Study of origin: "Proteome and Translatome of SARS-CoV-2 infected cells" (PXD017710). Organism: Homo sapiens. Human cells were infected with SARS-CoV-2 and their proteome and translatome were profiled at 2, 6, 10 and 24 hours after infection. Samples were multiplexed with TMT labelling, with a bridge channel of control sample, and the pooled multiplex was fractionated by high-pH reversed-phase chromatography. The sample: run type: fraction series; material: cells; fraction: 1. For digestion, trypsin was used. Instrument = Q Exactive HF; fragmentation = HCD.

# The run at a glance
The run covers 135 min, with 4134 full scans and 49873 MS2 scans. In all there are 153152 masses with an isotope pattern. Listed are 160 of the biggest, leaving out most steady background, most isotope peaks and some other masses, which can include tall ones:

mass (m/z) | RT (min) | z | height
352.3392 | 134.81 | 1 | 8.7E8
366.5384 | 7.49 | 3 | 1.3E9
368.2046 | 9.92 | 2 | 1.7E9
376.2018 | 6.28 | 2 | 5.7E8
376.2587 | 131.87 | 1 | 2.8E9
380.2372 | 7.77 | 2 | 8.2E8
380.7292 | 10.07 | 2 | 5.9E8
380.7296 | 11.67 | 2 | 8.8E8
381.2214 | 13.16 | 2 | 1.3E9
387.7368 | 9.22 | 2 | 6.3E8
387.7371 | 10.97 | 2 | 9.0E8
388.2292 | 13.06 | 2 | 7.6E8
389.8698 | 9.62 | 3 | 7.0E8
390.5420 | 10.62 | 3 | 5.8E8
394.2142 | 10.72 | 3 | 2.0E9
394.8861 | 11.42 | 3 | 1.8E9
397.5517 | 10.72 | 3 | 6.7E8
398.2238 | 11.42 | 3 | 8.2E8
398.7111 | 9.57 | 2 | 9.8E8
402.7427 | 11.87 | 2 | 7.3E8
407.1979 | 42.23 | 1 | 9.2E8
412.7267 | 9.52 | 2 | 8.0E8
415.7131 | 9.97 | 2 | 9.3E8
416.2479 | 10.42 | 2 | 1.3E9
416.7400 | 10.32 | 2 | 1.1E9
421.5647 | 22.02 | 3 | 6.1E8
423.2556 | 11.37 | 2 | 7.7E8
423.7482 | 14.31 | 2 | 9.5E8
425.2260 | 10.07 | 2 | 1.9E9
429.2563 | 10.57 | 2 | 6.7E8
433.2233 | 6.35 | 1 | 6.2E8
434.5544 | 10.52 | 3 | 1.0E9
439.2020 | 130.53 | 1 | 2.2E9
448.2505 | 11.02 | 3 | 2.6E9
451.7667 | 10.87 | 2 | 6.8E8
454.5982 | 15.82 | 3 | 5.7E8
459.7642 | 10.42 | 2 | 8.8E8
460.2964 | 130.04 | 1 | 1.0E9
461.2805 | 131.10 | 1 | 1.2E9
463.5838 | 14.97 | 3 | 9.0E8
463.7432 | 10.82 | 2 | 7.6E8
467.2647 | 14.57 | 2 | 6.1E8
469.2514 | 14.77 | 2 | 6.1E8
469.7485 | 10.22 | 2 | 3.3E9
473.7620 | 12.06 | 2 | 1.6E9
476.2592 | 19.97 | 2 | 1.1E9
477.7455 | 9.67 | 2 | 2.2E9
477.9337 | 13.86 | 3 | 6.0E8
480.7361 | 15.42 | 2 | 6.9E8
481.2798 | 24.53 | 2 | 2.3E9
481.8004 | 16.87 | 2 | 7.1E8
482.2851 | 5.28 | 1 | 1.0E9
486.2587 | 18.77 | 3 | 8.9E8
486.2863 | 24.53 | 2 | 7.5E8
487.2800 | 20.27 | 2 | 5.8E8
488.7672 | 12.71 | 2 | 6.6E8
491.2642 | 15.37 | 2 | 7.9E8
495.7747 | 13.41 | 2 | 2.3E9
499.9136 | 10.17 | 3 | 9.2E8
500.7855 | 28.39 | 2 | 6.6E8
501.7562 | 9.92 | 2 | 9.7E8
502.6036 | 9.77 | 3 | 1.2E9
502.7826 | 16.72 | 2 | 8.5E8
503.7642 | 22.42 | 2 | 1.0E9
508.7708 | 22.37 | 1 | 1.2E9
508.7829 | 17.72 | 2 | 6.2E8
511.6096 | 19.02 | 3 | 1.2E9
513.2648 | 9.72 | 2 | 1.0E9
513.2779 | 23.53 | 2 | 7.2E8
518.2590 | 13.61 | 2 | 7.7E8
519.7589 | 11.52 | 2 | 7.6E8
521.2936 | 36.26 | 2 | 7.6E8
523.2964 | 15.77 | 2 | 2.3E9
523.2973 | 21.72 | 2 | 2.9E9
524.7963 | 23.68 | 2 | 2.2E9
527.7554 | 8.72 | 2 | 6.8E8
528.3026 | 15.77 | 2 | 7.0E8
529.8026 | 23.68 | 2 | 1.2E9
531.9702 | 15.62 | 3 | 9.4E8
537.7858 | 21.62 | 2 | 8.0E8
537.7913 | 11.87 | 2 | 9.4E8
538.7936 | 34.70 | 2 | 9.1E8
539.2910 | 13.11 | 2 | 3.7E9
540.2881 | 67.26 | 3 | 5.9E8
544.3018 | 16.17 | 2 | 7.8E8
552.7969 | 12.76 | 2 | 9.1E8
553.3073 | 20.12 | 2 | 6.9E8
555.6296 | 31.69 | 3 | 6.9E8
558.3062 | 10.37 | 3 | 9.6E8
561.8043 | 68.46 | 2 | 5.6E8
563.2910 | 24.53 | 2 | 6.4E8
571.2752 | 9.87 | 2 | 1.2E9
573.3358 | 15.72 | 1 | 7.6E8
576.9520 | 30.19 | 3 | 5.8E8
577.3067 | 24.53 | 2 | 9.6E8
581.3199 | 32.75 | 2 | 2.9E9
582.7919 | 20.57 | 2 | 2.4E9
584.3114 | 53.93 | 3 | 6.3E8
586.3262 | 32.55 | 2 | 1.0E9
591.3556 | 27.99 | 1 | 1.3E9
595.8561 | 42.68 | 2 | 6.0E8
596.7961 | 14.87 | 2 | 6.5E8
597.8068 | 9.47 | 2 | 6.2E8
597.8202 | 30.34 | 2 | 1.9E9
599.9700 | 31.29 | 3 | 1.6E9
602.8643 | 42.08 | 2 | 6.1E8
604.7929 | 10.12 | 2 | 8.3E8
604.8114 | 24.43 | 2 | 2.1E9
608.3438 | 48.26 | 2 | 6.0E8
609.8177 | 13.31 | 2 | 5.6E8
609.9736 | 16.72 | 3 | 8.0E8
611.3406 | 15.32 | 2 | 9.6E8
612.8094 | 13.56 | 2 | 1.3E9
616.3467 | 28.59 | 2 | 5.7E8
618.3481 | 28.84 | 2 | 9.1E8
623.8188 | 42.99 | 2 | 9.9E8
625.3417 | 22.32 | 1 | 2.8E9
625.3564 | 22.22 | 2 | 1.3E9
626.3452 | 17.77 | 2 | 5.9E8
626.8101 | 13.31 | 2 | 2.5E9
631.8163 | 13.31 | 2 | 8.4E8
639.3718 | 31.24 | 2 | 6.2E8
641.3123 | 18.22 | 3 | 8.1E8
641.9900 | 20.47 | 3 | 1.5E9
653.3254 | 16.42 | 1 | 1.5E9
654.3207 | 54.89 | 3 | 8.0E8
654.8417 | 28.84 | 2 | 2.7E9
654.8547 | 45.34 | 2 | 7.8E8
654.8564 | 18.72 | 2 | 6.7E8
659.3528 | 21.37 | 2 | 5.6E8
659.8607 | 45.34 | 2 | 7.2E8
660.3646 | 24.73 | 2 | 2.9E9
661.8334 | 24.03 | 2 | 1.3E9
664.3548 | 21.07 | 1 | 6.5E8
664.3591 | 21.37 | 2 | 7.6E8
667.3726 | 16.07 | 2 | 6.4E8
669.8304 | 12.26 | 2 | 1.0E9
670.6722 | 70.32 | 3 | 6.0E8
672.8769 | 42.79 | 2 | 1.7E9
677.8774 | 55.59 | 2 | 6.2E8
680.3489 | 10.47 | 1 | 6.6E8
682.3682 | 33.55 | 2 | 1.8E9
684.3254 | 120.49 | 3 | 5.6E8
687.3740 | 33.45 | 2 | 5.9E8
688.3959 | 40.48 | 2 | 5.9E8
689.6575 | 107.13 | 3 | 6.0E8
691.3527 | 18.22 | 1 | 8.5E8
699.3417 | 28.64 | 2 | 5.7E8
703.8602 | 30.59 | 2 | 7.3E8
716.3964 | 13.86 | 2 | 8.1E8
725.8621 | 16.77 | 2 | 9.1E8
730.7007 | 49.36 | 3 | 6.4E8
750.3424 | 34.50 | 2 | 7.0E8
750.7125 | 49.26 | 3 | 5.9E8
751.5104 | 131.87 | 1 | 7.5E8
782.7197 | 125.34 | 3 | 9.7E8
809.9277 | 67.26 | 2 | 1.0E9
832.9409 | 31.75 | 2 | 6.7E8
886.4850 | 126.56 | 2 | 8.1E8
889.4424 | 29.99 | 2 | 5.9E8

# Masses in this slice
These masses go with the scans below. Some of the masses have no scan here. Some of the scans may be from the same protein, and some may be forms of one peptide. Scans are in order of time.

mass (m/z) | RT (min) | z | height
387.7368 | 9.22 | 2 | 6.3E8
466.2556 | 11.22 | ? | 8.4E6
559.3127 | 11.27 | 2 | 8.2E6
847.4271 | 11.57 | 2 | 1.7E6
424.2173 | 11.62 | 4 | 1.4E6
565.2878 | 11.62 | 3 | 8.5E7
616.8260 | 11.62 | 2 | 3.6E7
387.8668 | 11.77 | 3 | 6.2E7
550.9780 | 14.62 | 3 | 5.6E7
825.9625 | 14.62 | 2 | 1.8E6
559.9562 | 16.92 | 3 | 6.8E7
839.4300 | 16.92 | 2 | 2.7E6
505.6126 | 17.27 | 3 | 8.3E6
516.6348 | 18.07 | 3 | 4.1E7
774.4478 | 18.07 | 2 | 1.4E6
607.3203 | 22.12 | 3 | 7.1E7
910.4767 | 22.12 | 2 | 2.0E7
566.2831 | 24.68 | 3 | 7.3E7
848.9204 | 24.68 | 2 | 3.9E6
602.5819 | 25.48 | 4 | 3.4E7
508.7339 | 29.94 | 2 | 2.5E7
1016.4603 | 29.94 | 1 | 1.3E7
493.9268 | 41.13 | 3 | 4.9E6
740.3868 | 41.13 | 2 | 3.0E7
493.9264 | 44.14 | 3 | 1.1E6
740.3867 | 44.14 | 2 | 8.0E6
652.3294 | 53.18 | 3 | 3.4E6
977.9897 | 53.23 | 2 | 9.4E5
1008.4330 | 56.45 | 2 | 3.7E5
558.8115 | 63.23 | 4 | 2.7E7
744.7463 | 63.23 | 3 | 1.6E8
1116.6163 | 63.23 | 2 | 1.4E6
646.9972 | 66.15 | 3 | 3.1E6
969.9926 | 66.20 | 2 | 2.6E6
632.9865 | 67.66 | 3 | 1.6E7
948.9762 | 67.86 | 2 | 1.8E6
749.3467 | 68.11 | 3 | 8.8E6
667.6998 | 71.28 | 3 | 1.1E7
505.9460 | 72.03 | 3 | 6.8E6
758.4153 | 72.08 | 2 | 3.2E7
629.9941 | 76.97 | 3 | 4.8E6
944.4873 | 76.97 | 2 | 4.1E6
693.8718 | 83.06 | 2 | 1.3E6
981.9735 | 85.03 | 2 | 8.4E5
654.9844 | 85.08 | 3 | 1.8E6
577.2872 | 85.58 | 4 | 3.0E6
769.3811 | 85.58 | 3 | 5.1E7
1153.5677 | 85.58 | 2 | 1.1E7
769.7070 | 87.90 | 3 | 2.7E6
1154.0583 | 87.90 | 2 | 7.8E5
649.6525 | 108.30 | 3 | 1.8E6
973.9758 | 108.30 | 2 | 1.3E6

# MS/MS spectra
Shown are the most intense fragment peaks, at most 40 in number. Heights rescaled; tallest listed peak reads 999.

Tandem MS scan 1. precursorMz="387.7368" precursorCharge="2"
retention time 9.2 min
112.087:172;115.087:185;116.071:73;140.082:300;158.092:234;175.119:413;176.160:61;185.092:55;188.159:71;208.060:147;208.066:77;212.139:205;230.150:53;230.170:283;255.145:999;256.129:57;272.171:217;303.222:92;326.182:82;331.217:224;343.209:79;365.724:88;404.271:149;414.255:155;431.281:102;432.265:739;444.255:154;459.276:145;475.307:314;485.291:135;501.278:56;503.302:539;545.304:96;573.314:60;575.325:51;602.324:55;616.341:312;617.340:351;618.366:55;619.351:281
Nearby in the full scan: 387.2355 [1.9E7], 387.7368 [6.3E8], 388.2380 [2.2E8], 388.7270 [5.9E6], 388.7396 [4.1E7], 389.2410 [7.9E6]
Peak assignments: nothing assigned
Ranking: no peptide assigned

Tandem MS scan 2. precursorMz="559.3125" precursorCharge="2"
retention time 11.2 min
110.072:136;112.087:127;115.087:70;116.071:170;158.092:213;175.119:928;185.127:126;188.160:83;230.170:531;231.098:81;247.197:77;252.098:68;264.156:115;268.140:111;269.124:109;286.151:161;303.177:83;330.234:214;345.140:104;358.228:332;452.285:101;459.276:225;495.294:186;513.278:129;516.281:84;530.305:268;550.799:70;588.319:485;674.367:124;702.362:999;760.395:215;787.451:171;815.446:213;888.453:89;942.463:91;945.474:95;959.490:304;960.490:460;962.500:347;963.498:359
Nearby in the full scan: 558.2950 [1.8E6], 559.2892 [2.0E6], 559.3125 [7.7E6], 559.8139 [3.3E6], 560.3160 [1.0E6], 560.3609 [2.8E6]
Peak assignments:
175.119	y1
303.177	y2
530.305	y4
760.395	y6
358.228	b1
459.276	b2
588.319	b3
702.362	b4
815.446	b5
158.092	y1-NH3
286.151	y2-NH3
513.278	y4-NH3
330.234	a1
674.367	a4
787.451	a5
550.799	parent-NH3++
231.098	internal-TE
345.140	internal-TEN
112.087	Imm-R-NH3
230.170	cleaved tag
Ranking: {"(+229.16)-QTENLQR": "99%"}
From: Exocyst complex component 7 (EXOC7, Q9UPT5)

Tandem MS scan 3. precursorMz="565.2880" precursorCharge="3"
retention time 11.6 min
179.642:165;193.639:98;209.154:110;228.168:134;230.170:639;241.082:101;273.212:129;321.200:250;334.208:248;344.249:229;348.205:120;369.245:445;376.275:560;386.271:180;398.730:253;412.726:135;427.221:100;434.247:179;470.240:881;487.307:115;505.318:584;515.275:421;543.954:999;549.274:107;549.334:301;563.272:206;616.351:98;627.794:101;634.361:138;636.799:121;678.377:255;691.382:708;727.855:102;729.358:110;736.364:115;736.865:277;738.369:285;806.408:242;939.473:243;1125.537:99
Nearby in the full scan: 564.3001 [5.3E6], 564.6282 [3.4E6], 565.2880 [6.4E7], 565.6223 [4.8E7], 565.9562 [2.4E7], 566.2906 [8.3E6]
Peak assignments:
376.275	y1
505.318	y2
634.361	y3
691.382	y4
806.408	y5
386.271	b1
193.639	b1++
487.307	y2-H2O
616.351	y3-H2O
939.473	b6-CH4SO
1125.537	b8-CH4SO
543.954	parent-CH4SO+++
230.170	cleaved tag
Ranking: {"(+229.16)-RPM(+15.99)EEDGEEK(+229.16)": "99%"}
From: Interleukin enhancer-binding factor 3 (ILF3, Q12906)

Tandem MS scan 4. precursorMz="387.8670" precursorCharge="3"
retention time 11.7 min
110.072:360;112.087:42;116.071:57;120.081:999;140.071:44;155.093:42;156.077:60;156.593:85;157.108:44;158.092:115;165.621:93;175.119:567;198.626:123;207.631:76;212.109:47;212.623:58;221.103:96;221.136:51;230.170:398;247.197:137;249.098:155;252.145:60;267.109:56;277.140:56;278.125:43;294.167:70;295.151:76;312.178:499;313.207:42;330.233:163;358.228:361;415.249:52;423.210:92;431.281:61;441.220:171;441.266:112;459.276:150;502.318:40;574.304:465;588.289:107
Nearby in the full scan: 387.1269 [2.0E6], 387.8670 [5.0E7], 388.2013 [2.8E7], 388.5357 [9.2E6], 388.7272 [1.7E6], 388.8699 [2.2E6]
Peak assignments:
175.119	y1
312.178	y2
156.593	y2++
441.220	y3
588.289	y4
358.228	b1
459.276	b2
574.304	b3
157.108	y1-H2O
158.092	y1-NH3
294.167	y2-H2O
295.151	y2-NH3
423.210	y3-H2O
212.109	y3-H2O++
441.266	b2-H2O
330.233	a1
431.281	a2
249.098	internal-EH-H2O
267.109	internal-EH
110.072	Imm-H
112.087	Imm-R-NH3
120.081	Imm-F
230.170	cleaved tag
Ranking: {"(+229.16)-QTDFEHR": "99%"}
From: ATP-dependent 6-phosphofructokinase, muscle type (PFKM, P08237) (or a close relative)

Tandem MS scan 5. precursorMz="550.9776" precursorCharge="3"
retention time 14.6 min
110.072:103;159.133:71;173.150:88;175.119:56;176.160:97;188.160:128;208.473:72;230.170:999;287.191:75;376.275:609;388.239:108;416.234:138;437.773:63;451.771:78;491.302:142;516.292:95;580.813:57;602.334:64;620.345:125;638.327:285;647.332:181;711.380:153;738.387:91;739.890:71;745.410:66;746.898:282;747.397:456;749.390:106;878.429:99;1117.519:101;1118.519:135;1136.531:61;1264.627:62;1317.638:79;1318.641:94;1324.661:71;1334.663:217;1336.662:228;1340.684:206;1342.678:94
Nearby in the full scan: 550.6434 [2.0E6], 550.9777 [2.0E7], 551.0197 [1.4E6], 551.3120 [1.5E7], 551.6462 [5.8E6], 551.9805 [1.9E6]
Peak assignments:
376.275	y1
491.302	y2
620.345	y3
749.390	y4
878.429	y5
287.191	b1
416.234	b2
451.771	b4++
516.292	b5++
580.813	b6++
638.327	b7++
602.334	y3-H2O
388.239	a2
230.170	cleaved tag
Ranking: {"(+229.16)-GEK(+229.16)EEEDK(+229.16)": "99%"}
From: Heat shock protein HSP 90-beta (HSP90AB1, P08238) (or a close relative)

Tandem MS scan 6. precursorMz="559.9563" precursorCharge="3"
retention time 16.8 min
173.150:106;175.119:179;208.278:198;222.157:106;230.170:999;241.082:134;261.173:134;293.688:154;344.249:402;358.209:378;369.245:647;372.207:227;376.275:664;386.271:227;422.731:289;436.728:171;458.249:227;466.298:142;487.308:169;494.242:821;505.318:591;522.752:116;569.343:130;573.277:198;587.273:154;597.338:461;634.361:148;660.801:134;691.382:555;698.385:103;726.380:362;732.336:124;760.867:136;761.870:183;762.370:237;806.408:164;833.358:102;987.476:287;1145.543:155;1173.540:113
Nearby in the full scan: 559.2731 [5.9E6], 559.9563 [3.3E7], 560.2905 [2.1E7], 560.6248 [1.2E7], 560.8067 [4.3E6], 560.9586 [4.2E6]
Relative to scan 3, the neutral mass is about 16.00 Da lighter. Shared peaks include that scan's b1, y1, y2, y3, y4 and y5.
Peak assignments:
376.275	y1
505.318	y2
634.361	y3
691.382	y4
806.408	y5
386.271	b1
372.207	b4++
436.728	b5++
987.476	b6
494.242	b6++
522.752	b7++
1173.540	b8
587.273	b8++
487.308	y2-H2O
466.298	b2-NH3
597.338	b3-NH3
726.380	b4-NH3
1145.543	a8
230.170	cleaved tag
Ranking: {"(+229.16)-RPMEEDGEEK(+229.16)": "99%"}
From: Interleukin enhancer-binding factor 3 (ILF3, Q12906)

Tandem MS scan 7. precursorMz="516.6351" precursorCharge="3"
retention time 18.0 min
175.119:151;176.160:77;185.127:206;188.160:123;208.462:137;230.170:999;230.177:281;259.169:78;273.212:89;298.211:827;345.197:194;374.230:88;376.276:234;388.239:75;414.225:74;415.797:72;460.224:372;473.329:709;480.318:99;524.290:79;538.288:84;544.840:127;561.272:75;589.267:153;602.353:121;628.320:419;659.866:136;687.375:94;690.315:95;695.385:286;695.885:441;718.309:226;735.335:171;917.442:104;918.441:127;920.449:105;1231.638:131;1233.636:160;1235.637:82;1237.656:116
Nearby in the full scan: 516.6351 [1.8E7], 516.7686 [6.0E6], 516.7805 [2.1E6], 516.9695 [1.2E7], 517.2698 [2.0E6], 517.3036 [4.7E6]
Peak assignments:
376.276	y1
473.329	y2
415.797	y3++
480.318	y4++
544.840	y5++
602.353	y6++
345.197	b1
460.224	b2
589.267	b3
718.309	b4
538.288	b5++
561.272	a3
690.315	a4
230.170	cleaved tag
Ranking: {"(+229.16)-DDEEK(+229.16)PK(+229.16)": "99%"}
From: Heat shock protein HSP 90-beta (HSP90AB1, P08238) (or a close relative)

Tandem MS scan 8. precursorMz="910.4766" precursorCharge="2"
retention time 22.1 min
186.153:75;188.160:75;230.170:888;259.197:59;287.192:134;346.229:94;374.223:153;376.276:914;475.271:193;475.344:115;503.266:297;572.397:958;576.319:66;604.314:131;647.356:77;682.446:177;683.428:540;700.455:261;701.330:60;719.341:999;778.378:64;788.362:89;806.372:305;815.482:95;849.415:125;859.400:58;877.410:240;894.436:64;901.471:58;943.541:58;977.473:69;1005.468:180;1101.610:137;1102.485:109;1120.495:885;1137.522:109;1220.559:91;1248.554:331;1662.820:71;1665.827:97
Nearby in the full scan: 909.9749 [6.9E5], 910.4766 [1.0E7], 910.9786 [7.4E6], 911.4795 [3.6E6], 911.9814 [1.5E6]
Peak assignments:
376.276	y1
475.344	y2
572.397	y3
700.455	y4
815.482	y5
943.541	y6
1101.610	y8
287.192	b1
374.223	b2
503.266	b3
604.314	b4
719.341	b5
806.372	b6
877.410	b7
1005.468	b8
1120.495	b9
1248.554	b10
682.446	y4-H2O
683.428	y4-NH3
701.330	b5-H2O
788.362	b6-H2O
859.400	b7-H2O
1102.485	b9-H2O
259.197	a1
346.229	a2
475.271	a3
576.319	a4
778.378	a6
849.415	a7
977.473	a8
1220.559	a10
901.471	parent-H2O++
230.170	cleaved tag
Ranking: {"(+229.16)-GSETDSAQDQPVK(+229.16)": "99%"}
From: Glycylpeptide N-tetradecanoyltransferase 1 (NMT1, P30419)

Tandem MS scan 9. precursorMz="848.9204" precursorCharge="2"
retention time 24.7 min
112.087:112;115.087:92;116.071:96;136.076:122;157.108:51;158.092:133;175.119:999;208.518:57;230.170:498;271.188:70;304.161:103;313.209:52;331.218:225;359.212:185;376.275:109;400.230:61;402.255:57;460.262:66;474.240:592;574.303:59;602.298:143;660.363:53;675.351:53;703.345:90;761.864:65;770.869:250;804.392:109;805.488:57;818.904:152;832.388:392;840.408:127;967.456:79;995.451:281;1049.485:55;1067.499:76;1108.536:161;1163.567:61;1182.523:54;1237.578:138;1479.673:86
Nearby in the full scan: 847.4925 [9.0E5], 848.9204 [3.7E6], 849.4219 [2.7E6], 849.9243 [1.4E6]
Peak assignments:
175.119	y1
331.218	y2
460.262	y3
359.212	b1
474.240	b2
602.298	b3
703.345	b4
832.388	b5
995.451	b6
1108.536	b7
1237.578	b8
761.864	b10++
157.108	y1-H2O
158.092	y1-NH3
313.209	y2-H2O
574.303	a3
675.351	a4
804.392	a5
967.456	a6
840.408	parent-NH3++
112.087	Imm-R-NH3
136.076	Imm-Y
230.170	cleaved tag
Ranking: {"(+229.16)-EDQTEYLEERR": "99%"}
From: Heat shock protein HSP 90-beta (HSP90AB1, P08238) (or a close relative)

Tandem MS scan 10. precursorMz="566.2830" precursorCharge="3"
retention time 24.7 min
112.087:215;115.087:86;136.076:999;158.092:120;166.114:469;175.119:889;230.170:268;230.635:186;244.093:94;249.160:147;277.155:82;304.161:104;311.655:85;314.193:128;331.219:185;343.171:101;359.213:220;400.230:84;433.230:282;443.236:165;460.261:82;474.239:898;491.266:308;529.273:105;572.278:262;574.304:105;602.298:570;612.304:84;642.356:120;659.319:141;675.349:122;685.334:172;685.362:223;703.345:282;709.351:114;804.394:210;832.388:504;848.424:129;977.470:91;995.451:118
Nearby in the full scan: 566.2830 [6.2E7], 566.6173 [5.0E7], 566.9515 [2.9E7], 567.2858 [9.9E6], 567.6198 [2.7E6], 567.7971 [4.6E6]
The same neutral mass as scan 9, at another charge and at about the same time. Recurring here: that scan's b2, b3, b4, b5, b6, y1, y2 and y3.
Peak assignments:
175.119	y1
331.219	y2
166.114	y2++
460.261	y3
230.635	y3++
433.230	y6++
612.304	y9++
359.213	b1
474.239	b2
602.298	b3
703.345	b4
832.388	b5
995.451	b6
158.092	y1-NH3
314.193	y2-NH3
443.236	y3-NH3
572.278	y4-NH3
685.362	y5-NH3
848.424	y6-NH3
977.470	y7-NH3
685.334	b4-H2O
574.304	a3
675.349	a4
804.394	a5
244.093	internal-DQ
249.160	internal-YL-CO
277.155	internal-YL
112.087	Imm-R-NH3
136.076	Imm-Y
230.170	cleaved tag
Ranking: {"(+229.16)-EDQTEYLEERR": "99%"}
From: Heat shock protein HSP 90-beta (HSP90AB1, P08238) (or a close relative)

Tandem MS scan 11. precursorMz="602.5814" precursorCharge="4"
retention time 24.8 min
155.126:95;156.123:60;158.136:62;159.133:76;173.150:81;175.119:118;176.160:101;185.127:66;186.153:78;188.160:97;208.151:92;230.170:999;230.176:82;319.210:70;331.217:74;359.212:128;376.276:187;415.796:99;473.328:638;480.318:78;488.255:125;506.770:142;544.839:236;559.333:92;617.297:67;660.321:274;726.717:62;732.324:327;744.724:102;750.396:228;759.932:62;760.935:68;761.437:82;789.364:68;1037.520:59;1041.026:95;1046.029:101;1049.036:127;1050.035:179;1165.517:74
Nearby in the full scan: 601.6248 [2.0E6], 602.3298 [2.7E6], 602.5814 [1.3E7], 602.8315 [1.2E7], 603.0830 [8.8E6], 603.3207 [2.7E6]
Compared with scan 7, the neutral mass is about 859.41 Da heavier. Recurring here: that scan's y1, y2, y3++, y4++ and y5++.
Peak assignments:
376.276	y1
473.328	y2
415.796	y3++
480.318	y4++
544.839	y5++
559.333	y8+++
359.212	b1
488.255	b2
617.297	b3
732.324	b4
660.321	b7++
789.364	b9++
331.217	a1
230.170	cleaved tag
Ranking: {"(+229.16)-EEEDK(+229.16)DDEEK(+229.16)PK(+229.16)": "99%"}
From: Heat shock protein HSP 90-beta (HSP90AB1, P08238) (or a close relative)

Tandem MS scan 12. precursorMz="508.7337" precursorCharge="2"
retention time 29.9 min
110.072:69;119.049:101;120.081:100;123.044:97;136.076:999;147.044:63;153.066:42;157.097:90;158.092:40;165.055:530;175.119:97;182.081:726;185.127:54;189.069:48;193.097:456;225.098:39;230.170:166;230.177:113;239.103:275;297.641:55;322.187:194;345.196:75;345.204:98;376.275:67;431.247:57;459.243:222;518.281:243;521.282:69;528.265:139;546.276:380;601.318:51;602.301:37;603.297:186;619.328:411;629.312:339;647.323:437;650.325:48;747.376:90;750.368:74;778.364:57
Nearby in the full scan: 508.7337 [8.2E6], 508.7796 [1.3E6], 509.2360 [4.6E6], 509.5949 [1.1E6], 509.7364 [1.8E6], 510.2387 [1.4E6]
Peak assignments:
182.081	y1
239.103	y2
345.196	b1
459.243	b2
546.276	b3
647.323	b4
778.364	b5
528.265	b3-H2O
629.312	b4-H2O
431.247	a2
518.281	a3
619.328	a4
750.368	a5
189.069	internal-MG
136.076	Imm-Y
230.170	cleaved tag
Ranking: {"(+229.16)-DNSTMGY": "99%"}
From: Heat shock protein HSP 90-beta (HSP90AB1, P08238) (or a close relative)

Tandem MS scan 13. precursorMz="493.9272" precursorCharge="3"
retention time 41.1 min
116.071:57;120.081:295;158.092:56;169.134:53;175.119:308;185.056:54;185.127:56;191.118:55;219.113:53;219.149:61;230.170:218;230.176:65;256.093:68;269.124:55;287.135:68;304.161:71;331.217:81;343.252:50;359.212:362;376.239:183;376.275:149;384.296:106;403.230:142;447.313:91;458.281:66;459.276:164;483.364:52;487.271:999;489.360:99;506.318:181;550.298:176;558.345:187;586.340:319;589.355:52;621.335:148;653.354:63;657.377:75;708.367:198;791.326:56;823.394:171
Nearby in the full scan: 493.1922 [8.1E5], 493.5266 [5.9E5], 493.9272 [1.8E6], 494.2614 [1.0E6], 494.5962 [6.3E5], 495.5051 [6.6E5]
Peak assignments:
175.119	y1
304.161	y2
403.230	y3
550.298	y4
621.335	y5
708.367	y6
823.394	y7
359.212	b1
487.271	b2
586.340	b3
657.377	b4
158.092	y1-NH3
287.135	y2-NH3
331.217	a1
459.276	a2
558.345	a3
191.118	internal-AF-CO
219.113	internal-AF
120.081	Imm-F
230.170	cleaved tag
Ranking: {"(+229.16)-EQVAN(+0.98)SAFVER": "99%"}
From: Heat shock protein HSP 90-beta (HSP90AB1, P08238) (or a close relative)

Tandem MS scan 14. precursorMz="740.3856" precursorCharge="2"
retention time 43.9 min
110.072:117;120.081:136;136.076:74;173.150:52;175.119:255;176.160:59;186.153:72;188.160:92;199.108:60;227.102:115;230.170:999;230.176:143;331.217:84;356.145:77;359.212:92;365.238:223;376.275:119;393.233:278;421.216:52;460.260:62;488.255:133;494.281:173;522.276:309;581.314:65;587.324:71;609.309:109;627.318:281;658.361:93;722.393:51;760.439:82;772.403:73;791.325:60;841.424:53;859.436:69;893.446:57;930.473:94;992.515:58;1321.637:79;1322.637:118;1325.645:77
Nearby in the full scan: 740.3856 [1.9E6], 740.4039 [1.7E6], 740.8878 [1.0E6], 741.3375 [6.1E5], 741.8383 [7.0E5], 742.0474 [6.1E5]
Peak assignments:
175.119	y1
893.446	y8
992.515	y9
359.212	b1
488.255	b2
587.324	b3
658.361	b4
772.403	b5
859.436	b6
930.473	b7
841.424	b6-H2O
331.217	a1
460.260	a2
120.081	Imm-F
230.170	cleaved tag
Ranking: {"(+229.16)-EQ(+0.98)VANSAFVER": "99%"}
From: Heat shock protein HSP 90-beta (HSP90AB1, P08238) (or a close relative)

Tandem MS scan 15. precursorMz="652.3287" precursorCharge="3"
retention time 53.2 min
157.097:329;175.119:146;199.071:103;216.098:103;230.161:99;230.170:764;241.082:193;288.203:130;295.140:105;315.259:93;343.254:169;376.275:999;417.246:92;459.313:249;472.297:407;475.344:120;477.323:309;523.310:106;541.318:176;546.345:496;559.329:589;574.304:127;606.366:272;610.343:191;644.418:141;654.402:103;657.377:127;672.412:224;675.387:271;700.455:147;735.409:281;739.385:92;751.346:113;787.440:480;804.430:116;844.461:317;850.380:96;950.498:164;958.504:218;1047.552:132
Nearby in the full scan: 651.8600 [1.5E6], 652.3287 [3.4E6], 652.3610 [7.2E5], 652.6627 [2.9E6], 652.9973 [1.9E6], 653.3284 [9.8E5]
Peak assignments:
376.275	y1
523.310	y2
610.343	y3
739.385	y4
343.254	b1
472.297	b2
559.329	b3
672.412	b4
787.440	b5
844.461	b6
958.504	b7
459.313	y2-CH4SO
546.345	y3-CH4SO
675.387	y4-CH4SO
804.430	y5-CH4SO
541.318	b3-H2O
654.402	b4-H2O
315.259	a1
644.418	a4
230.170	cleaved tag
Ranking: {"(+229.16)-LESIDGNEEESM(+15.99)K(+229.16)": "99%"}
From: Gem-associated protein 5 (GEMIN5, Q8TEQ6)

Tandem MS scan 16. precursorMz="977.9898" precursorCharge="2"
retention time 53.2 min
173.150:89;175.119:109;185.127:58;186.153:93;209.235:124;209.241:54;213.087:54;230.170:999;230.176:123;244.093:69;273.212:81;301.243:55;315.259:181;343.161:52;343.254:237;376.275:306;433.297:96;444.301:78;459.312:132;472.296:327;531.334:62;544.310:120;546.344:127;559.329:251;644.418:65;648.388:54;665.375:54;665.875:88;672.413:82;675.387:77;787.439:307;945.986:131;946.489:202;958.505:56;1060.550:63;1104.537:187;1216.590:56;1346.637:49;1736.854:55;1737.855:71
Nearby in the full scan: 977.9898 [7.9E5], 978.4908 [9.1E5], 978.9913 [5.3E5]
The same neutral mass as scan 15, at another charge and at about the same time. The peaks in common include that scan's b1, b2, b3, b4, b5, b7 and y1.
Peak assignments:
376.275	y1
343.254	b1
472.296	b2
559.329	b3
672.413	b4
787.439	b5
958.505	b7
1216.590	b9
459.312	y2-CH4SO
546.344	y3-CH4SO
675.387	y4-CH4SO
1104.537	y8-CH4SO
315.259	a1
444.301	a2
531.334	a3
644.418	a4
945.986	parent-CH4SO++
230.170	cleaved tag
946.489	parent-CH4SO++ iso1
Ranking: {"(+229.16)-LESIDGNEEESM(+15.99)K(+229.16)": "99%"}
From: Gem-associated protein 5 (GEMIN5, Q8TEQ6)

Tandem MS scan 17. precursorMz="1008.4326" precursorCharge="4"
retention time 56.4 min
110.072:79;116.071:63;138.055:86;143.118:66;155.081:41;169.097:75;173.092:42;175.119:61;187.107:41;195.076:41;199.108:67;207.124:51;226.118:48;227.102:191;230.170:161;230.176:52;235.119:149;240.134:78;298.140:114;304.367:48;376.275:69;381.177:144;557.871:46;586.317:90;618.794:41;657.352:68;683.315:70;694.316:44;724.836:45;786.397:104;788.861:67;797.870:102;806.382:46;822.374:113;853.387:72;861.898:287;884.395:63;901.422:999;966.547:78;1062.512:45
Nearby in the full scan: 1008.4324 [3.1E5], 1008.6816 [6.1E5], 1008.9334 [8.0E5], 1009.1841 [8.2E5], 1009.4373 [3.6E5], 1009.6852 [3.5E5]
Peak assignments: nothing assigned
Ranking: none found

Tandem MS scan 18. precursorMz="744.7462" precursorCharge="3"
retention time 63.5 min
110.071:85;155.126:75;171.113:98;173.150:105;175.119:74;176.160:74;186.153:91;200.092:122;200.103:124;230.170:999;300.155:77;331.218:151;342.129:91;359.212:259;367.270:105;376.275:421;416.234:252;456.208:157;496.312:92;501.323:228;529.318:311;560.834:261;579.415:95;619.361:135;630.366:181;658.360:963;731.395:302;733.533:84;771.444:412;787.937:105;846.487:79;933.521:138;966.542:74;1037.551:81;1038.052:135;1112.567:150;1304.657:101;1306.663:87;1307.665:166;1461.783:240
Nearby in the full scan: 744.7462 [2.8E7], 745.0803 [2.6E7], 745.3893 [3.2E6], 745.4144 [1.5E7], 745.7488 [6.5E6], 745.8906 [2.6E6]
Peak assignments:
376.275	y1
733.533	y2
367.270	y2++
496.312	y4++
560.834	y5++
1461.783	y8
731.395	y8++
787.937	y9++
359.212	b1
416.234	b2
529.318	b3
658.360	b4
771.444	b5
1112.567	b8
331.218	a1
501.323	a3
630.366	a4
171.113	internal-GL
300.155	internal-GLE
342.129	internal-PED
230.170	cleaved tag
Ranking: {"(+229.16)-EGLELPEDEEEK(+229.16)K(+229.16)": "99%"}
From: Heat shock protein HSP 90-beta (HSP90AB1, P08238) (or a close relative)

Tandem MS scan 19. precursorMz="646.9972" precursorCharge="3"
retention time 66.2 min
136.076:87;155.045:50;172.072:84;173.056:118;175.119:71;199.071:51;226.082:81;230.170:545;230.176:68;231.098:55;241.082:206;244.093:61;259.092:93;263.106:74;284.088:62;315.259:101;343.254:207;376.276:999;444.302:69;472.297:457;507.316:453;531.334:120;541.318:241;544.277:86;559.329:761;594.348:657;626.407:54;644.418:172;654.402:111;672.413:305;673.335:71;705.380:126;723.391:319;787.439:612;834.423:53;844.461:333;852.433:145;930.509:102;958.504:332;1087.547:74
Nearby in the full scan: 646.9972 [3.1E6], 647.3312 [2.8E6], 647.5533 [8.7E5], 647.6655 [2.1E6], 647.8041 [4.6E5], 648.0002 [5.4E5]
Against scan 15, the neutral mass is about 15.99 Da lighter. Recurring here: scan 15's b1, b2, b3, b4, b5, b6, b7 and y1. Moved by the same mass: that scan's y2 to 507.316, y3 to 594.348, y4 to 723.391.
Peak assignments:
376.276	y1
507.316	y2
594.348	y3
723.391	y4
852.433	y5
343.254	b1
472.297	b2
559.329	b3
672.413	b4
787.439	b5
844.461	b6
958.504	b7
1087.547	b8
705.380	y4-H2O
834.423	y5-H2O
541.318	b3-H2O
654.402	b4-H2O
315.259	a1
444.302	a2
531.334	a3
644.418	a4
930.509	a7
172.072	internal-GN
173.056	internal-DG
226.082	internal-NE-H2O
231.098	internal-EE-CO
241.082	internal-EE-H2O
244.093	internal-NE
259.092	internal-EE
230.170	cleaved tag
Ranking: {"(+229.16)-LESIDGNEEESMK(+229.16)": "99%"}
From: Gem-associated protein 5 (GEMIN5, Q8TEQ6)

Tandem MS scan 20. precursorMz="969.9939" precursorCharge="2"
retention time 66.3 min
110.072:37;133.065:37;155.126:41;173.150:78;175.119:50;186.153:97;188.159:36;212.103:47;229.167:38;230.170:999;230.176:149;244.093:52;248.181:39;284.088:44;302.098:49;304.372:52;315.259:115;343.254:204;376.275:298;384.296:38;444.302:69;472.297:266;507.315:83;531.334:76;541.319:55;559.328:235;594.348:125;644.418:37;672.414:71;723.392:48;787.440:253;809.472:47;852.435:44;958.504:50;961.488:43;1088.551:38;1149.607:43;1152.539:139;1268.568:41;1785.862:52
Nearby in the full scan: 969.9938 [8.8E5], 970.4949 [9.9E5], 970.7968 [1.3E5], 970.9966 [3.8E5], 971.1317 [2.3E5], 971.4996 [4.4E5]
The same neutral mass as scan 19, at another charge and at about the same time. Recurring here: that scan's b4, b5, b7, y1, y2, y3, y4 and y5.
Peak assignments:
376.275	y1
507.315	y2
594.348	y3
723.392	y4
852.435	y5
1152.539	y8
343.254	b1
472.297	b2
559.328	b3
672.414	b4
787.440	b5
958.504	b7
541.319	b3-H2O
315.259	a1
444.302	a2
531.334	a3
644.418	a4
244.093	internal-NE
230.170	cleaved tag
Ranking: {"(+229.16)-LESIDGNEEESMK(+229.16)": "99%"}
From: Gem-associated protein 5 (GEMIN5, Q8TEQ6)

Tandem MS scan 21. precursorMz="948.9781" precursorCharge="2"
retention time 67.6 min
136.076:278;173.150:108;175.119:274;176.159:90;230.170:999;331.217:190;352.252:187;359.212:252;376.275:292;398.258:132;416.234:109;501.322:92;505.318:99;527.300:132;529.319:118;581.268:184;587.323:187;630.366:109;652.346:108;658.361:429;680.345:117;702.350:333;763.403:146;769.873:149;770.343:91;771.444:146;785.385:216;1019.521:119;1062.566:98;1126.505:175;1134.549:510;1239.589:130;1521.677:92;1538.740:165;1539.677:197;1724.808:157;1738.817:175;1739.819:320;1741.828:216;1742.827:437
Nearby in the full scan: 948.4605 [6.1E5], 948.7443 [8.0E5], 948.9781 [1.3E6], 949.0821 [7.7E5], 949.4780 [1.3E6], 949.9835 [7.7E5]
Relative to scan 18, the neutral mass is about 335.28 Da lighter. Recurring here: scan 18's b1, b2, b3, b4, b5 and y1. Shifted by that mass: scan 18's y8 to 1126.505 (y7 here).
Peak assignments:
376.275	y1
505.318	y2
763.403	y4
1126.505	y7
1239.589	y8
1538.740	y11
769.873	y11++
359.212	b1
416.234	b2
529.319	b3
658.361	b4
771.444	b5
1019.521	b7
1134.549	b8
1521.677	b11
331.217	a1
501.322	a3
630.366	a4
230.170	cleaved tag
Ranking: {"(+229.16)-EGLELPEDEEEK(+229.16) with a sodium ion in place of a proton (+21.982 Da) (unlocalised)": "90%"}
From: Heat shock protein HSP 90-beta (HSP90AB1, P08238) (or a close relative)

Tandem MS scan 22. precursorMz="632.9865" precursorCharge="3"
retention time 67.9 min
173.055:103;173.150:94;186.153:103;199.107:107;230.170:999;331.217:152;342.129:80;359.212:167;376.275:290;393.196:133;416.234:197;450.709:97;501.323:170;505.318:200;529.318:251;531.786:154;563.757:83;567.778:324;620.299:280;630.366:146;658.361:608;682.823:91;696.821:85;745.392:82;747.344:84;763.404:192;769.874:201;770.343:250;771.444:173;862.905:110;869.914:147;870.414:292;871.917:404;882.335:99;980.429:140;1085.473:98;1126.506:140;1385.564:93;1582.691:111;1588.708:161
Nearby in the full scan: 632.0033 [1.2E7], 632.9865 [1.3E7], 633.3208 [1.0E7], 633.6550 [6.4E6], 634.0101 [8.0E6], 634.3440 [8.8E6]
Same neutral mass as scan 21, in a different charge state and at about the same time. A modification may sit on another residue here, which would move the fragments between the two sites. Recurring here: scan 21's b3, b4, b5, y1, y2, y4, y7 and y11++.
Peak assignments:
376.275	y1
505.318	y2
763.404	y4
450.709	y5++
1126.506	y7
563.757	y7++
620.299	y8++
769.874	y11++
359.212	b1
416.234	b2
529.318	b3
658.361	b4
771.444	b5
745.392	y4-H2O
331.217	a1
501.323	a3
630.366	a4
230.170	cleaved tag
Ranking: {"(+229.16)-EGLELPEDEEEK(+229.16) with a sodium ion in place of a proton (+21.982 Da) (unlocalised)": "90%"}
From: Heat shock protein HSP 90-beta (HSP90AB1, P08238) (or a close relative)

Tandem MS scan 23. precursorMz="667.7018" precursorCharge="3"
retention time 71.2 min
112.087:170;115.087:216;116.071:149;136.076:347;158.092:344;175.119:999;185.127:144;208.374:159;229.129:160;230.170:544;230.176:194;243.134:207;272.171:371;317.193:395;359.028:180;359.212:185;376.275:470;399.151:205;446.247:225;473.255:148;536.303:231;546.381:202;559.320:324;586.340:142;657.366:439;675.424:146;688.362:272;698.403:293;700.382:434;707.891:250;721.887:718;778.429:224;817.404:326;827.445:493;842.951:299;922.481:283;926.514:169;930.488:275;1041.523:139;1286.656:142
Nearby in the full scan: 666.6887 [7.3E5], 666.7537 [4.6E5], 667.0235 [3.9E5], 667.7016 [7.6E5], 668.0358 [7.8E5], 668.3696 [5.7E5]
Peak assignments:
175.119	y1
317.193	y3
688.362	y6
817.404	y7
930.488	y8
1286.656	y11
359.212	b1
446.247	b2
536.303	b7++
657.366	b9++
721.887	b10++
778.429	b11++
842.951	b12++
158.092	y1-NH3
229.129	y2-NH3
1041.523	y9-NH3
698.403	b4-NH3
827.445	b5-NH3
926.514	b6-NH3
243.134	internal-LE
112.087	Imm-R-NH3
230.170	cleaved tag
Ranking: {"(+229.16)-ESLREVQLEELEAAR": "99%"}
From: Galactokinase (GALK1, P51570)

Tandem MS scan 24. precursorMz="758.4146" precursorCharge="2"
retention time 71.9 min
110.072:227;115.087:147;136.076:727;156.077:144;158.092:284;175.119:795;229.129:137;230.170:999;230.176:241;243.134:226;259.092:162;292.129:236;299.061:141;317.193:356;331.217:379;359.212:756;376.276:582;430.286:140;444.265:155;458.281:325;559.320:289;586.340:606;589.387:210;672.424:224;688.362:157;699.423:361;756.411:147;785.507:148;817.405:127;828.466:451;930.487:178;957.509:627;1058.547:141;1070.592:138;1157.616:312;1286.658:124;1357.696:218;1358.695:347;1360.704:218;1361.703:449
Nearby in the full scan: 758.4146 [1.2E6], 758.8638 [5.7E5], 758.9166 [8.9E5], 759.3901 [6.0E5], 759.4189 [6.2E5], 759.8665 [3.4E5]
Against scan 23, this peptide measures about 485.27 Da lighter. Shared peaks include scan 23's b1, y1, y3, y6, y7 and y8.
Peak assignments:
175.119	y1
317.193	y3
559.320	y5
688.362	y6
817.405	y7
930.487	y8
1058.547	y9
1157.616	y10
359.212	b1
458.281	b2
586.340	b3
699.423	b4
828.466	b5
957.509	b6
1070.592	b7
158.092	y1-NH3
229.129	y2-NH3
331.217	a1
430.286	a2
243.134	internal-LE
259.092	internal-EE
230.170	cleaved tag
Ranking: {"(+229.16)-EVQLEELEAAR": "99%"}
From: Galactokinase (GALK1, P51570)

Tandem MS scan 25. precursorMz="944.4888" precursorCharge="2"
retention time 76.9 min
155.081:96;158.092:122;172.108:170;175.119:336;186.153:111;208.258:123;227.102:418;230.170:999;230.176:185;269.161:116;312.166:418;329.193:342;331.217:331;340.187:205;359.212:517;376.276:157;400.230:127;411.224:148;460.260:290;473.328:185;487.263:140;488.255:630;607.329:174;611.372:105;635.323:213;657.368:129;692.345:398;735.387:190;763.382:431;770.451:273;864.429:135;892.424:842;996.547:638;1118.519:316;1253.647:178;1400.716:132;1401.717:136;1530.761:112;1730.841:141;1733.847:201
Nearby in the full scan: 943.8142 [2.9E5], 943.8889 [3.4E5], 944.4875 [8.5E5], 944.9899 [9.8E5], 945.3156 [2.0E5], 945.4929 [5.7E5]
Peak assignments:
175.119	y1
329.193	y3
400.230	y4
487.263	y5
657.368	y7
770.451	y8
996.547	y10
1253.647	y13
1400.716	y14
359.212	b1
488.255	b2
635.323	b3
692.345	b4
763.382	b5
892.424	b6
1118.519	b8
1401.717	b11
158.092	y1-NH3
312.166	y3-NH3
331.217	a1
460.260	a2
607.329	a3
735.387	a5
864.429	a6
155.081	internal-PG
227.102	internal-EP
340.187	internal-PEL
411.224	internal-PELA
230.170	cleaved tag
Ranking: {"(+229.16)-EEFGAEPELAVSAPGR": "99%"}
From: Galactokinase (GALK1, P51570)

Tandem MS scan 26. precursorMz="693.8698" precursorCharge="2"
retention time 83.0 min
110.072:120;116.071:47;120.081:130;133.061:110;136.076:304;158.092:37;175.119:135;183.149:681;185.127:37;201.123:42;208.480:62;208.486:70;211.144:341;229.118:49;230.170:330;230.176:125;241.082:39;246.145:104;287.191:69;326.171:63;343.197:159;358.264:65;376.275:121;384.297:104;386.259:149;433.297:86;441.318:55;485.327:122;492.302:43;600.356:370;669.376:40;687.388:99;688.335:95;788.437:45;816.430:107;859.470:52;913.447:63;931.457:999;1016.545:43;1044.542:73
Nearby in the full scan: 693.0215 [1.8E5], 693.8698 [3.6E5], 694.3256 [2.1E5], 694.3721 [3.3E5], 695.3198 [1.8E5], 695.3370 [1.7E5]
Peak assignments:
133.061	y1
246.145	y2
343.197	y3
287.191	b1
386.259	b2
485.327	b3
600.356	b4
687.388	b5
816.430	b6
931.457	b7
1044.542	b8
229.118	y2-NH3
326.171	y3-NH3
669.376	b5-H2O
913.447	b7-H2O
358.264	a2
788.437	a6
1016.545	a8
183.149	internal-LP-CO
211.144	internal-LP
230.170	cleaved tag
Ranking: {"(+229.16)-GVVDSEDLPLN": "85%", "(+229.16)-GVVDSEDIPLN": "15%"}
I/L variants: identical fragment masses.
From: Heat shock protein HSP 90-beta (HSP90AB1, P08238) (or a close relative)

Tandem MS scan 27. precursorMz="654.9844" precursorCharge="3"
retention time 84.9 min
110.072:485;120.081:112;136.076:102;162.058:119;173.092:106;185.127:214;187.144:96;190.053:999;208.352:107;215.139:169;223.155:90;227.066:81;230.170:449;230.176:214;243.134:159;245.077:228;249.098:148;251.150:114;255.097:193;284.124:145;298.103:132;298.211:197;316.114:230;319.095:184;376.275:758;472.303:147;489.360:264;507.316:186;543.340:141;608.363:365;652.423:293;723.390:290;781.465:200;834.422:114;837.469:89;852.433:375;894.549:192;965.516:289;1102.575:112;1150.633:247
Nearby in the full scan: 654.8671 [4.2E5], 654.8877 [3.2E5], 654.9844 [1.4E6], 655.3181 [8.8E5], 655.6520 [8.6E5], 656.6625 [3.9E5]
Peak assignments:
376.275	y1
507.316	y2
608.363	y3
723.390	y4
852.433	y5
965.516	y6
1102.575	y7
190.053	b1
319.095	b2
834.422	y5-H2O
255.097	b2-CH4SO
162.058	a1
173.092	internal-AT
187.144	internal-TL-CO
215.139	internal-TL
223.155	internal-HL-CO
227.066	internal-ED-H2O
243.134	internal-LE
245.077	internal-ED
251.150	internal-HL
110.072	Imm-H
230.170	cleaved tag
Ranking: {"(+42.01)-M(+15.99)EATLEQHLEDTMK(+229.16)": "99%"}
From: Ragulator complex protein LAMTOR5 (LAMTOR5, O43504)

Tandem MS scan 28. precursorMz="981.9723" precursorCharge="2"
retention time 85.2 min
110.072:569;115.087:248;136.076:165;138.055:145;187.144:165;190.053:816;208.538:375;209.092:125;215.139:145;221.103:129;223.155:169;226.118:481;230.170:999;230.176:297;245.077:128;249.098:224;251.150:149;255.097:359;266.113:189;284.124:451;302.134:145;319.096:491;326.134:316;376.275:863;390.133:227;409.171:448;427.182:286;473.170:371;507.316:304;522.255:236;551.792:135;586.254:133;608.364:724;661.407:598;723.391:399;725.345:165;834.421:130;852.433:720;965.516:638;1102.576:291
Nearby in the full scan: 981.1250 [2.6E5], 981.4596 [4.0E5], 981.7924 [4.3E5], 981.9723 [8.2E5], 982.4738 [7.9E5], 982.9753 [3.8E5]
The same neutral mass as scan 27, at another charge and at about the same time. Recurring here: scan 27's b2, y1, y2, y3, y4, y5, y6 and y7.
Peak assignments:
376.275	y1
507.316	y2
608.364	y3
723.391	y4
852.433	y5
965.516	y6
1102.576	y7
551.792	y7++
190.053	b1
319.096	b2
390.133	b3
834.421	y5-H2O
255.097	b2-CH4SO
326.134	b3-CH4SO
427.182	b4-CH4SO
473.170	b4-H2O
586.254	b5-H2O
187.144	internal-TL-CO
215.139	internal-TL
223.155	internal-HL-CO
245.077	internal-ED
251.150	internal-HL
284.124	internal-EAT-H2O
302.134	internal-EAT
110.072	Imm-H
230.170	cleaved tag
Ranking: {"(+42.01)-M(+15.99)EATLEQHLEDTMK(+229.16)": "99%"}
From: Ragulator complex protein LAMTOR5 (LAMTOR5, O43504)

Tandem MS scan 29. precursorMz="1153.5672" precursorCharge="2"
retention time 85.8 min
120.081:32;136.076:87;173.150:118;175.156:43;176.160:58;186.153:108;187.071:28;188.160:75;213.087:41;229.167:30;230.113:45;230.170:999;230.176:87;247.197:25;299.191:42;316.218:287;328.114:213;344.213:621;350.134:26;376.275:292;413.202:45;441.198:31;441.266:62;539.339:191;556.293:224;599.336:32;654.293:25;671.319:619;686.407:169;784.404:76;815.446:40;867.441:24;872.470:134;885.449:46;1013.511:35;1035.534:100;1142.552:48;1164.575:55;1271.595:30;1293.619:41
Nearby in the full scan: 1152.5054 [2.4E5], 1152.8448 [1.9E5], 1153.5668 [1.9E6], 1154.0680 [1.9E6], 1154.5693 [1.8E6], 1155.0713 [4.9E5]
Peak assignments:
376.275	y1
539.339	y2
686.407	y3
815.446	y4
872.470	y5
1035.534	y6
1164.575	y7
1293.619	y8
344.213	b1
441.266	b2
556.293	b3
671.319	b4
784.404	b5
885.449	b6
1013.511	b7
1142.552	b8
1271.595	b9
654.293	b4-NH3
867.441	b6-H2O
316.218	a1
187.071	internal-GE
213.087	internal-PD
230.113	internal-TQ
328.114	internal-PDD
350.134	internal-EYG
441.198	internal-PDDI
120.081	Imm-F
136.076	Imm-Y
230.170	cleaved tag
Ranking: {"(+229.16)-NPDDITQEEYGEFYK(+229.16)": "99%"}
From: Heat shock protein HSP 90-beta (HSP90AB1, P08238)

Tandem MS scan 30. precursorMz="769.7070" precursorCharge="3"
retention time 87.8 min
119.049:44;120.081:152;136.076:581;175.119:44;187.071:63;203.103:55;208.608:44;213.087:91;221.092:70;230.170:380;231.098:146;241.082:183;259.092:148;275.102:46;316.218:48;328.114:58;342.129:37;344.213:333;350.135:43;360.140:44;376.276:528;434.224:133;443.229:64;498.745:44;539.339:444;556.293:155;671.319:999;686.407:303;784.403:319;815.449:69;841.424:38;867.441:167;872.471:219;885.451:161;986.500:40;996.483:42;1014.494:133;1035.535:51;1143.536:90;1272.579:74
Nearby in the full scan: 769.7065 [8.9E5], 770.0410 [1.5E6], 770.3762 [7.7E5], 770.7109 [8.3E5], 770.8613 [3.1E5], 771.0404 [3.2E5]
Relative to scan 29, this peptide measures about 0.98 Da heavier. Shared peaks include that scan's b5, b6, y1, y2, y3, y4, y5 and y6. Shifted by that mass: that scan's b7 to 1014.494, b8 to 1143.536, b9 to 1272.579.
Peak assignments:
376.276	y1
539.339	y2
686.407	y3
815.449	y4
872.471	y5
1035.535	y6
344.213	b1
556.293	b3
671.319	b4
784.403	b5
885.451	b6
1014.494	b7
1143.536	b8
1272.579	b9
867.441	b6-H2O
996.483	b7-H2O
316.218	a1
986.500	a7
187.071	internal-GE
203.103	internal-TQ(+0.98)-CO
213.087	internal-PD
221.092	internal-YG
231.098	internal-TQ(+0.98)
241.082	internal-Q(+0.98)E-H2O
259.092	internal-Q(+0.98)E
328.114	internal-PDD
342.129	internal-TQ(+0.98)E-H2O
350.135	internal-EYG
360.140	internal-TQ(+0.98)E
120.081	Imm-F
136.076	Imm-Y
230.170	cleaved tag
Ranking: {"(+229.16)-NPDDITQ(+0.98)EEYGEFYK(+229.16)": "99%"}
From: Heat shock protein HSP 90-beta (HSP90AB1, P08238)

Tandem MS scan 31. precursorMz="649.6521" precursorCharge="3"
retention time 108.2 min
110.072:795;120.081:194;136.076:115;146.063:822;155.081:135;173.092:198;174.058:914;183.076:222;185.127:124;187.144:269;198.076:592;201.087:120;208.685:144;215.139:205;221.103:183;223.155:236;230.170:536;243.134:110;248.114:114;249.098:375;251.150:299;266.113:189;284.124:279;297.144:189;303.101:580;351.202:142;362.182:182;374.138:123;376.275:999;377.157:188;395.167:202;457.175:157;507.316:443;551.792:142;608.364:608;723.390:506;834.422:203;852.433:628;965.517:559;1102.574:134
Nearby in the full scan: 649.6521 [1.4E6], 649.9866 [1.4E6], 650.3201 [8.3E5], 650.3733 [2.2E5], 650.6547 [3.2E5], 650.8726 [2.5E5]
Against scan 28, this peptide measures about 16.00 Da lighter. Shared peaks include that scan's y1, y2, y3, y4, y5, y6, y7 and y7++. Shifted by that mass: that scan's b1 to 174.058, b2 to 303.101, b3 to 374.138.
Peak assignments:
376.275	y1
507.316	y2
608.364	y3
723.390	y4
852.433	y5
965.517	y6
1102.574	y7
551.792	y7++
174.058	b1
303.101	b2
374.138	b3
834.422	y5-H2O
457.175	b4-H2O
146.063	a1
155.081	internal-AT-H2O
173.092	internal-AT
183.076	internal-EA-H2O
187.144	internal-TL-CO
201.087	internal-EA
215.139	internal-TL
223.155	internal-HL-CO
243.134	internal-LE
251.150	internal-HL
377.157	internal-EQH-H2O
395.167	internal-EQH
110.072	Imm-H
230.170	cleaved tag
Ranking: {"(+42.01)-MEATLEQHLEDTMK(+229.16)": "99%"}
From: Ragulator complex protein LAMTOR5 (LAMTOR5, O43504)

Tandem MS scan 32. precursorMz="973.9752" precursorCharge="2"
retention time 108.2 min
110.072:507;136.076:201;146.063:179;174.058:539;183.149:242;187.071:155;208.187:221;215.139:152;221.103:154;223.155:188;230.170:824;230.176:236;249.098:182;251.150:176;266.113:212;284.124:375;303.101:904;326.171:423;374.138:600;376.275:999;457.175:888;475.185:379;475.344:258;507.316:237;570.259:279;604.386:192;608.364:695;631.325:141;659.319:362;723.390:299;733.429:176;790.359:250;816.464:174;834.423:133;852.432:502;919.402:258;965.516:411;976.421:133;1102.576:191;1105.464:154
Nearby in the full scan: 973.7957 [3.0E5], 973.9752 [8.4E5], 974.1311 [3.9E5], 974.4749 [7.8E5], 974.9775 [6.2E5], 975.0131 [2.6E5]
Same neutral mass as scan 31, at another charge and at about the same time. Shared peaks include scan 31's b3, y1, y2, y3, y4, y5, y6 and y7.
Peak assignments:
376.275	y1
507.316	y2
608.364	y3
723.390	y4
852.432	y5
965.516	y6
1102.576	y7
174.058	b1
303.101	b2
374.138	b3
475.185	b4
834.423	y5-H2O
457.175	b4-H2O
570.259	b5-H2O
146.063	a1
215.139	internal-TL
223.155	internal-HL-CO
251.150	internal-HL
110.072	Imm-H
230.170	cleaved tag
Ranking: {"(+42.01)-MEATLEQHLEDTMK(+229.16)": "99%"}
From: Ragulator complex protein LAMTOR5 (LAMTOR5, O43504)

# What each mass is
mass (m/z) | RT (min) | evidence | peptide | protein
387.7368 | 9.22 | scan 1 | unknown | -
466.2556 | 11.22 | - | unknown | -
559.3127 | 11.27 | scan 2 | (+229.16)-QTENLQR | EXOC7
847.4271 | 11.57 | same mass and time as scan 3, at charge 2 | (+229.16)-RPM(+15.99)EEDGEEK(+229.16) | ILF3
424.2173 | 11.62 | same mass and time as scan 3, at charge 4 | (+229.16)-RPM(+15.99)EEDGEEK(+229.16) | ILF3
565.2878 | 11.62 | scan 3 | (+229.16)-RPM(+15.99)EEDGEEK(+229.16) | ILF3
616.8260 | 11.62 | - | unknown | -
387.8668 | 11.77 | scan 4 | (+229.16)-QTDFEHR | PFKM (or a close relative)
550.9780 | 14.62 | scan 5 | (+229.16)-GEK(+229.16)EEEDK(+229.16) | HSP90AB1 (or a close relative)
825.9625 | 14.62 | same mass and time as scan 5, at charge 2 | (+229.16)-GEK(+229.16)EEEDK(+229.16) | HSP90AB1 (or a close relative)
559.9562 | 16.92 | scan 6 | (+229.16)-RPMEEDGEEK(+229.16) | ILF3
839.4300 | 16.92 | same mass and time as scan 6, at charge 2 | (+229.16)-RPMEEDGEEK(+229.16) | ILF3
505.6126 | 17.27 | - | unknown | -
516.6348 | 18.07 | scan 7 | (+229.16)-DDEEK(+229.16)PK(+229.16) | HSP90AB1 (or a close relative)
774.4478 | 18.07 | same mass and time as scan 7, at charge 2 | (+229.16)-DDEEK(+229.16)PK(+229.16) | HSP90AB1 (or a close relative)
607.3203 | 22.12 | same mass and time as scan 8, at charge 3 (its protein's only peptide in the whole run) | (+229.16)-GSETDSAQDQPVK(+229.16) | NMT1 (rests on one peptide)
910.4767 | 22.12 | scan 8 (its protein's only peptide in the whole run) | (+229.16)-GSETDSAQDQPVK(+229.16) | NMT1 (rests on one peptide)
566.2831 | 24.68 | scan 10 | (+229.16)-EDQTEYLEERR | HSP90AB1 (or a close relative)
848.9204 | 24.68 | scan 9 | (+229.16)-EDQTEYLEERR | HSP90AB1 (or a close relative)
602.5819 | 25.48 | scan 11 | (+229.16)-EEEDK(+229.16)DDEEK(+229.16)PK(+229.16) | HSP90AB1 (or a close relative)
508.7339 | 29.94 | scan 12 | (+229.16)-DNSTMGY | HSP90AB1 (or a close relative)
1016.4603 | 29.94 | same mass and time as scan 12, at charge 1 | (+229.16)-DNSTMGY | HSP90AB1 (or a close relative)
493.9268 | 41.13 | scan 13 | (+229.16)-EQVAN(+0.98)SAFVER | HSP90AB1 (or a close relative)
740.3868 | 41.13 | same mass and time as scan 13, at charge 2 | (+229.16)-EQVAN(+0.98)SAFVER | HSP90AB1 (or a close relative)
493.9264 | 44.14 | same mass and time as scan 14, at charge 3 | (+229.16)-EQ(+0.98)VANSAFVER | HSP90AB1 (or a close relative)
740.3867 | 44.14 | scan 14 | (+229.16)-EQ(+0.98)VANSAFVER | HSP90AB1 (or a close relative)
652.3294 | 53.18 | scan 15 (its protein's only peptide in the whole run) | (+229.16)-LESIDGNEEESM(+15.99)K(+229.16) | GEMIN5 (rests on one peptide)
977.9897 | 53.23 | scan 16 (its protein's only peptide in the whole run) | (+229.16)-LESIDGNEEESM(+15.99)K(+229.16) | GEMIN5 (rests on one peptide)
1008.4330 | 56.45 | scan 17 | unknown | -
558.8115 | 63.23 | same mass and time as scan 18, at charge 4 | (+229.16)-EGLELPEDEEEK(+229.16)K(+229.16) | HSP90AB1 (or a close relative)
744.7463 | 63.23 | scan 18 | (+229.16)-EGLELPEDEEEK(+229.16)K(+229.16) | HSP90AB1 (or a close relative)
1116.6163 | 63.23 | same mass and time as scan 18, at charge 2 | (+229.16)-EGLELPEDEEEK(+229.16)K(+229.16) | HSP90AB1 (or a close relative)
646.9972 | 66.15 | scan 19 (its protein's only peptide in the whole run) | (+229.16)-LESIDGNEEESMK(+229.16) | GEMIN5 (rests on one peptide)
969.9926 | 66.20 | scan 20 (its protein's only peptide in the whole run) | (+229.16)-LESIDGNEEESMK(+229.16) | GEMIN5 (rests on one peptide)
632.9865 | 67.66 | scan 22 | (+229.16)-EGLELPEDEEEK(+229.16) and a sodium ion in place of a proton (+21.982 Da), position not fixed by the fragments | HSP90AB1 (or a close relative)
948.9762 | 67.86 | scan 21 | (+229.16)-EGLELPEDEEEK(+229.16) with a sodium ion in place of a proton (+21.982 Da) (unlocalised) | HSP90AB1 (or a close relative)
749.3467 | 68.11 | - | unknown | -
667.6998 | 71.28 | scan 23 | (+229.16)-ESLREVQLEELEAAR | GALK1
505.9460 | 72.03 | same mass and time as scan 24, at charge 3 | (+229.16)-EVQLEELEAAR | GALK1
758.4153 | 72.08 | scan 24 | (+229.16)-EVQLEELEAAR | GALK1
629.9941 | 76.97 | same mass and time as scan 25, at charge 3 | (+229.16)-EEFGAEPELAVSAPGR | GALK1
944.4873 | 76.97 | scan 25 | (+229.16)-EEFGAEPELAVSAPGR | GALK1
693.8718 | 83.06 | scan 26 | (+229.16)-GVVDSEDLPLN | HSP90AB1 (or a close relative)
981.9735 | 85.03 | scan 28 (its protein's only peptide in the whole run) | (+42.01)-M(+15.99)EATLEQHLEDTMK(+229.16) | LAMTOR5 (rests on one peptide)
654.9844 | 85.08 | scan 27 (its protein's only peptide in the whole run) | (+42.01)-M(+15.99)EATLEQHLEDTMK(+229.16) | LAMTOR5 (rests on one peptide)
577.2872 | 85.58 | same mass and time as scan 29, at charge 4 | (+229.16)-NPDDITQEEYGEFYK(+229.16) | HSP90AB1
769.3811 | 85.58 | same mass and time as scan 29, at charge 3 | (+229.16)-NPDDITQEEYGEFYK(+229.16) | HSP90AB1
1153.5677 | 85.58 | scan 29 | (+229.16)-NPDDITQEEYGEFYK(+229.16) | HSP90AB1
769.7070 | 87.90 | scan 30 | (+229.16)-NPDDITQ(+0.98)EEYGEFYK(+229.16) | HSP90AB1
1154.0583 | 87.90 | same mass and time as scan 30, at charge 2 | (+229.16)-NPDDITQ(+0.98)EEYGEFYK(+229.16) | HSP90AB1
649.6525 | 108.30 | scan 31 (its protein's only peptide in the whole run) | (+42.01)-MEATLEQHLEDTMK(+229.16) | LAMTOR5 (rests on one peptide)
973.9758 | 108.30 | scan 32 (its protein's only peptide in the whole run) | (+42.01)-MEATLEQHLEDTMK(+229.16) | LAMTOR5 (rests on one peptide)

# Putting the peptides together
- Scans 5, 7, 9, 10, 11, 12, 13, 14, 18, 21, 22, 26, 29 and 30: 10 peptides of Heat shock protein HSP 90-beta (HSP90AB1, P08238). These scans cover residues 187-197, 235-249, 292-306, 379-389, 492-502, 539-551 and 613-619 of its 724 residues. 9 of the peptides could also come from a close relative.
- Scans 23, 24 and 25: 3 peptides of Galactokinase (GALK1, P51570). These scans cover residues 22-37 and 253-267 of its 392 residues.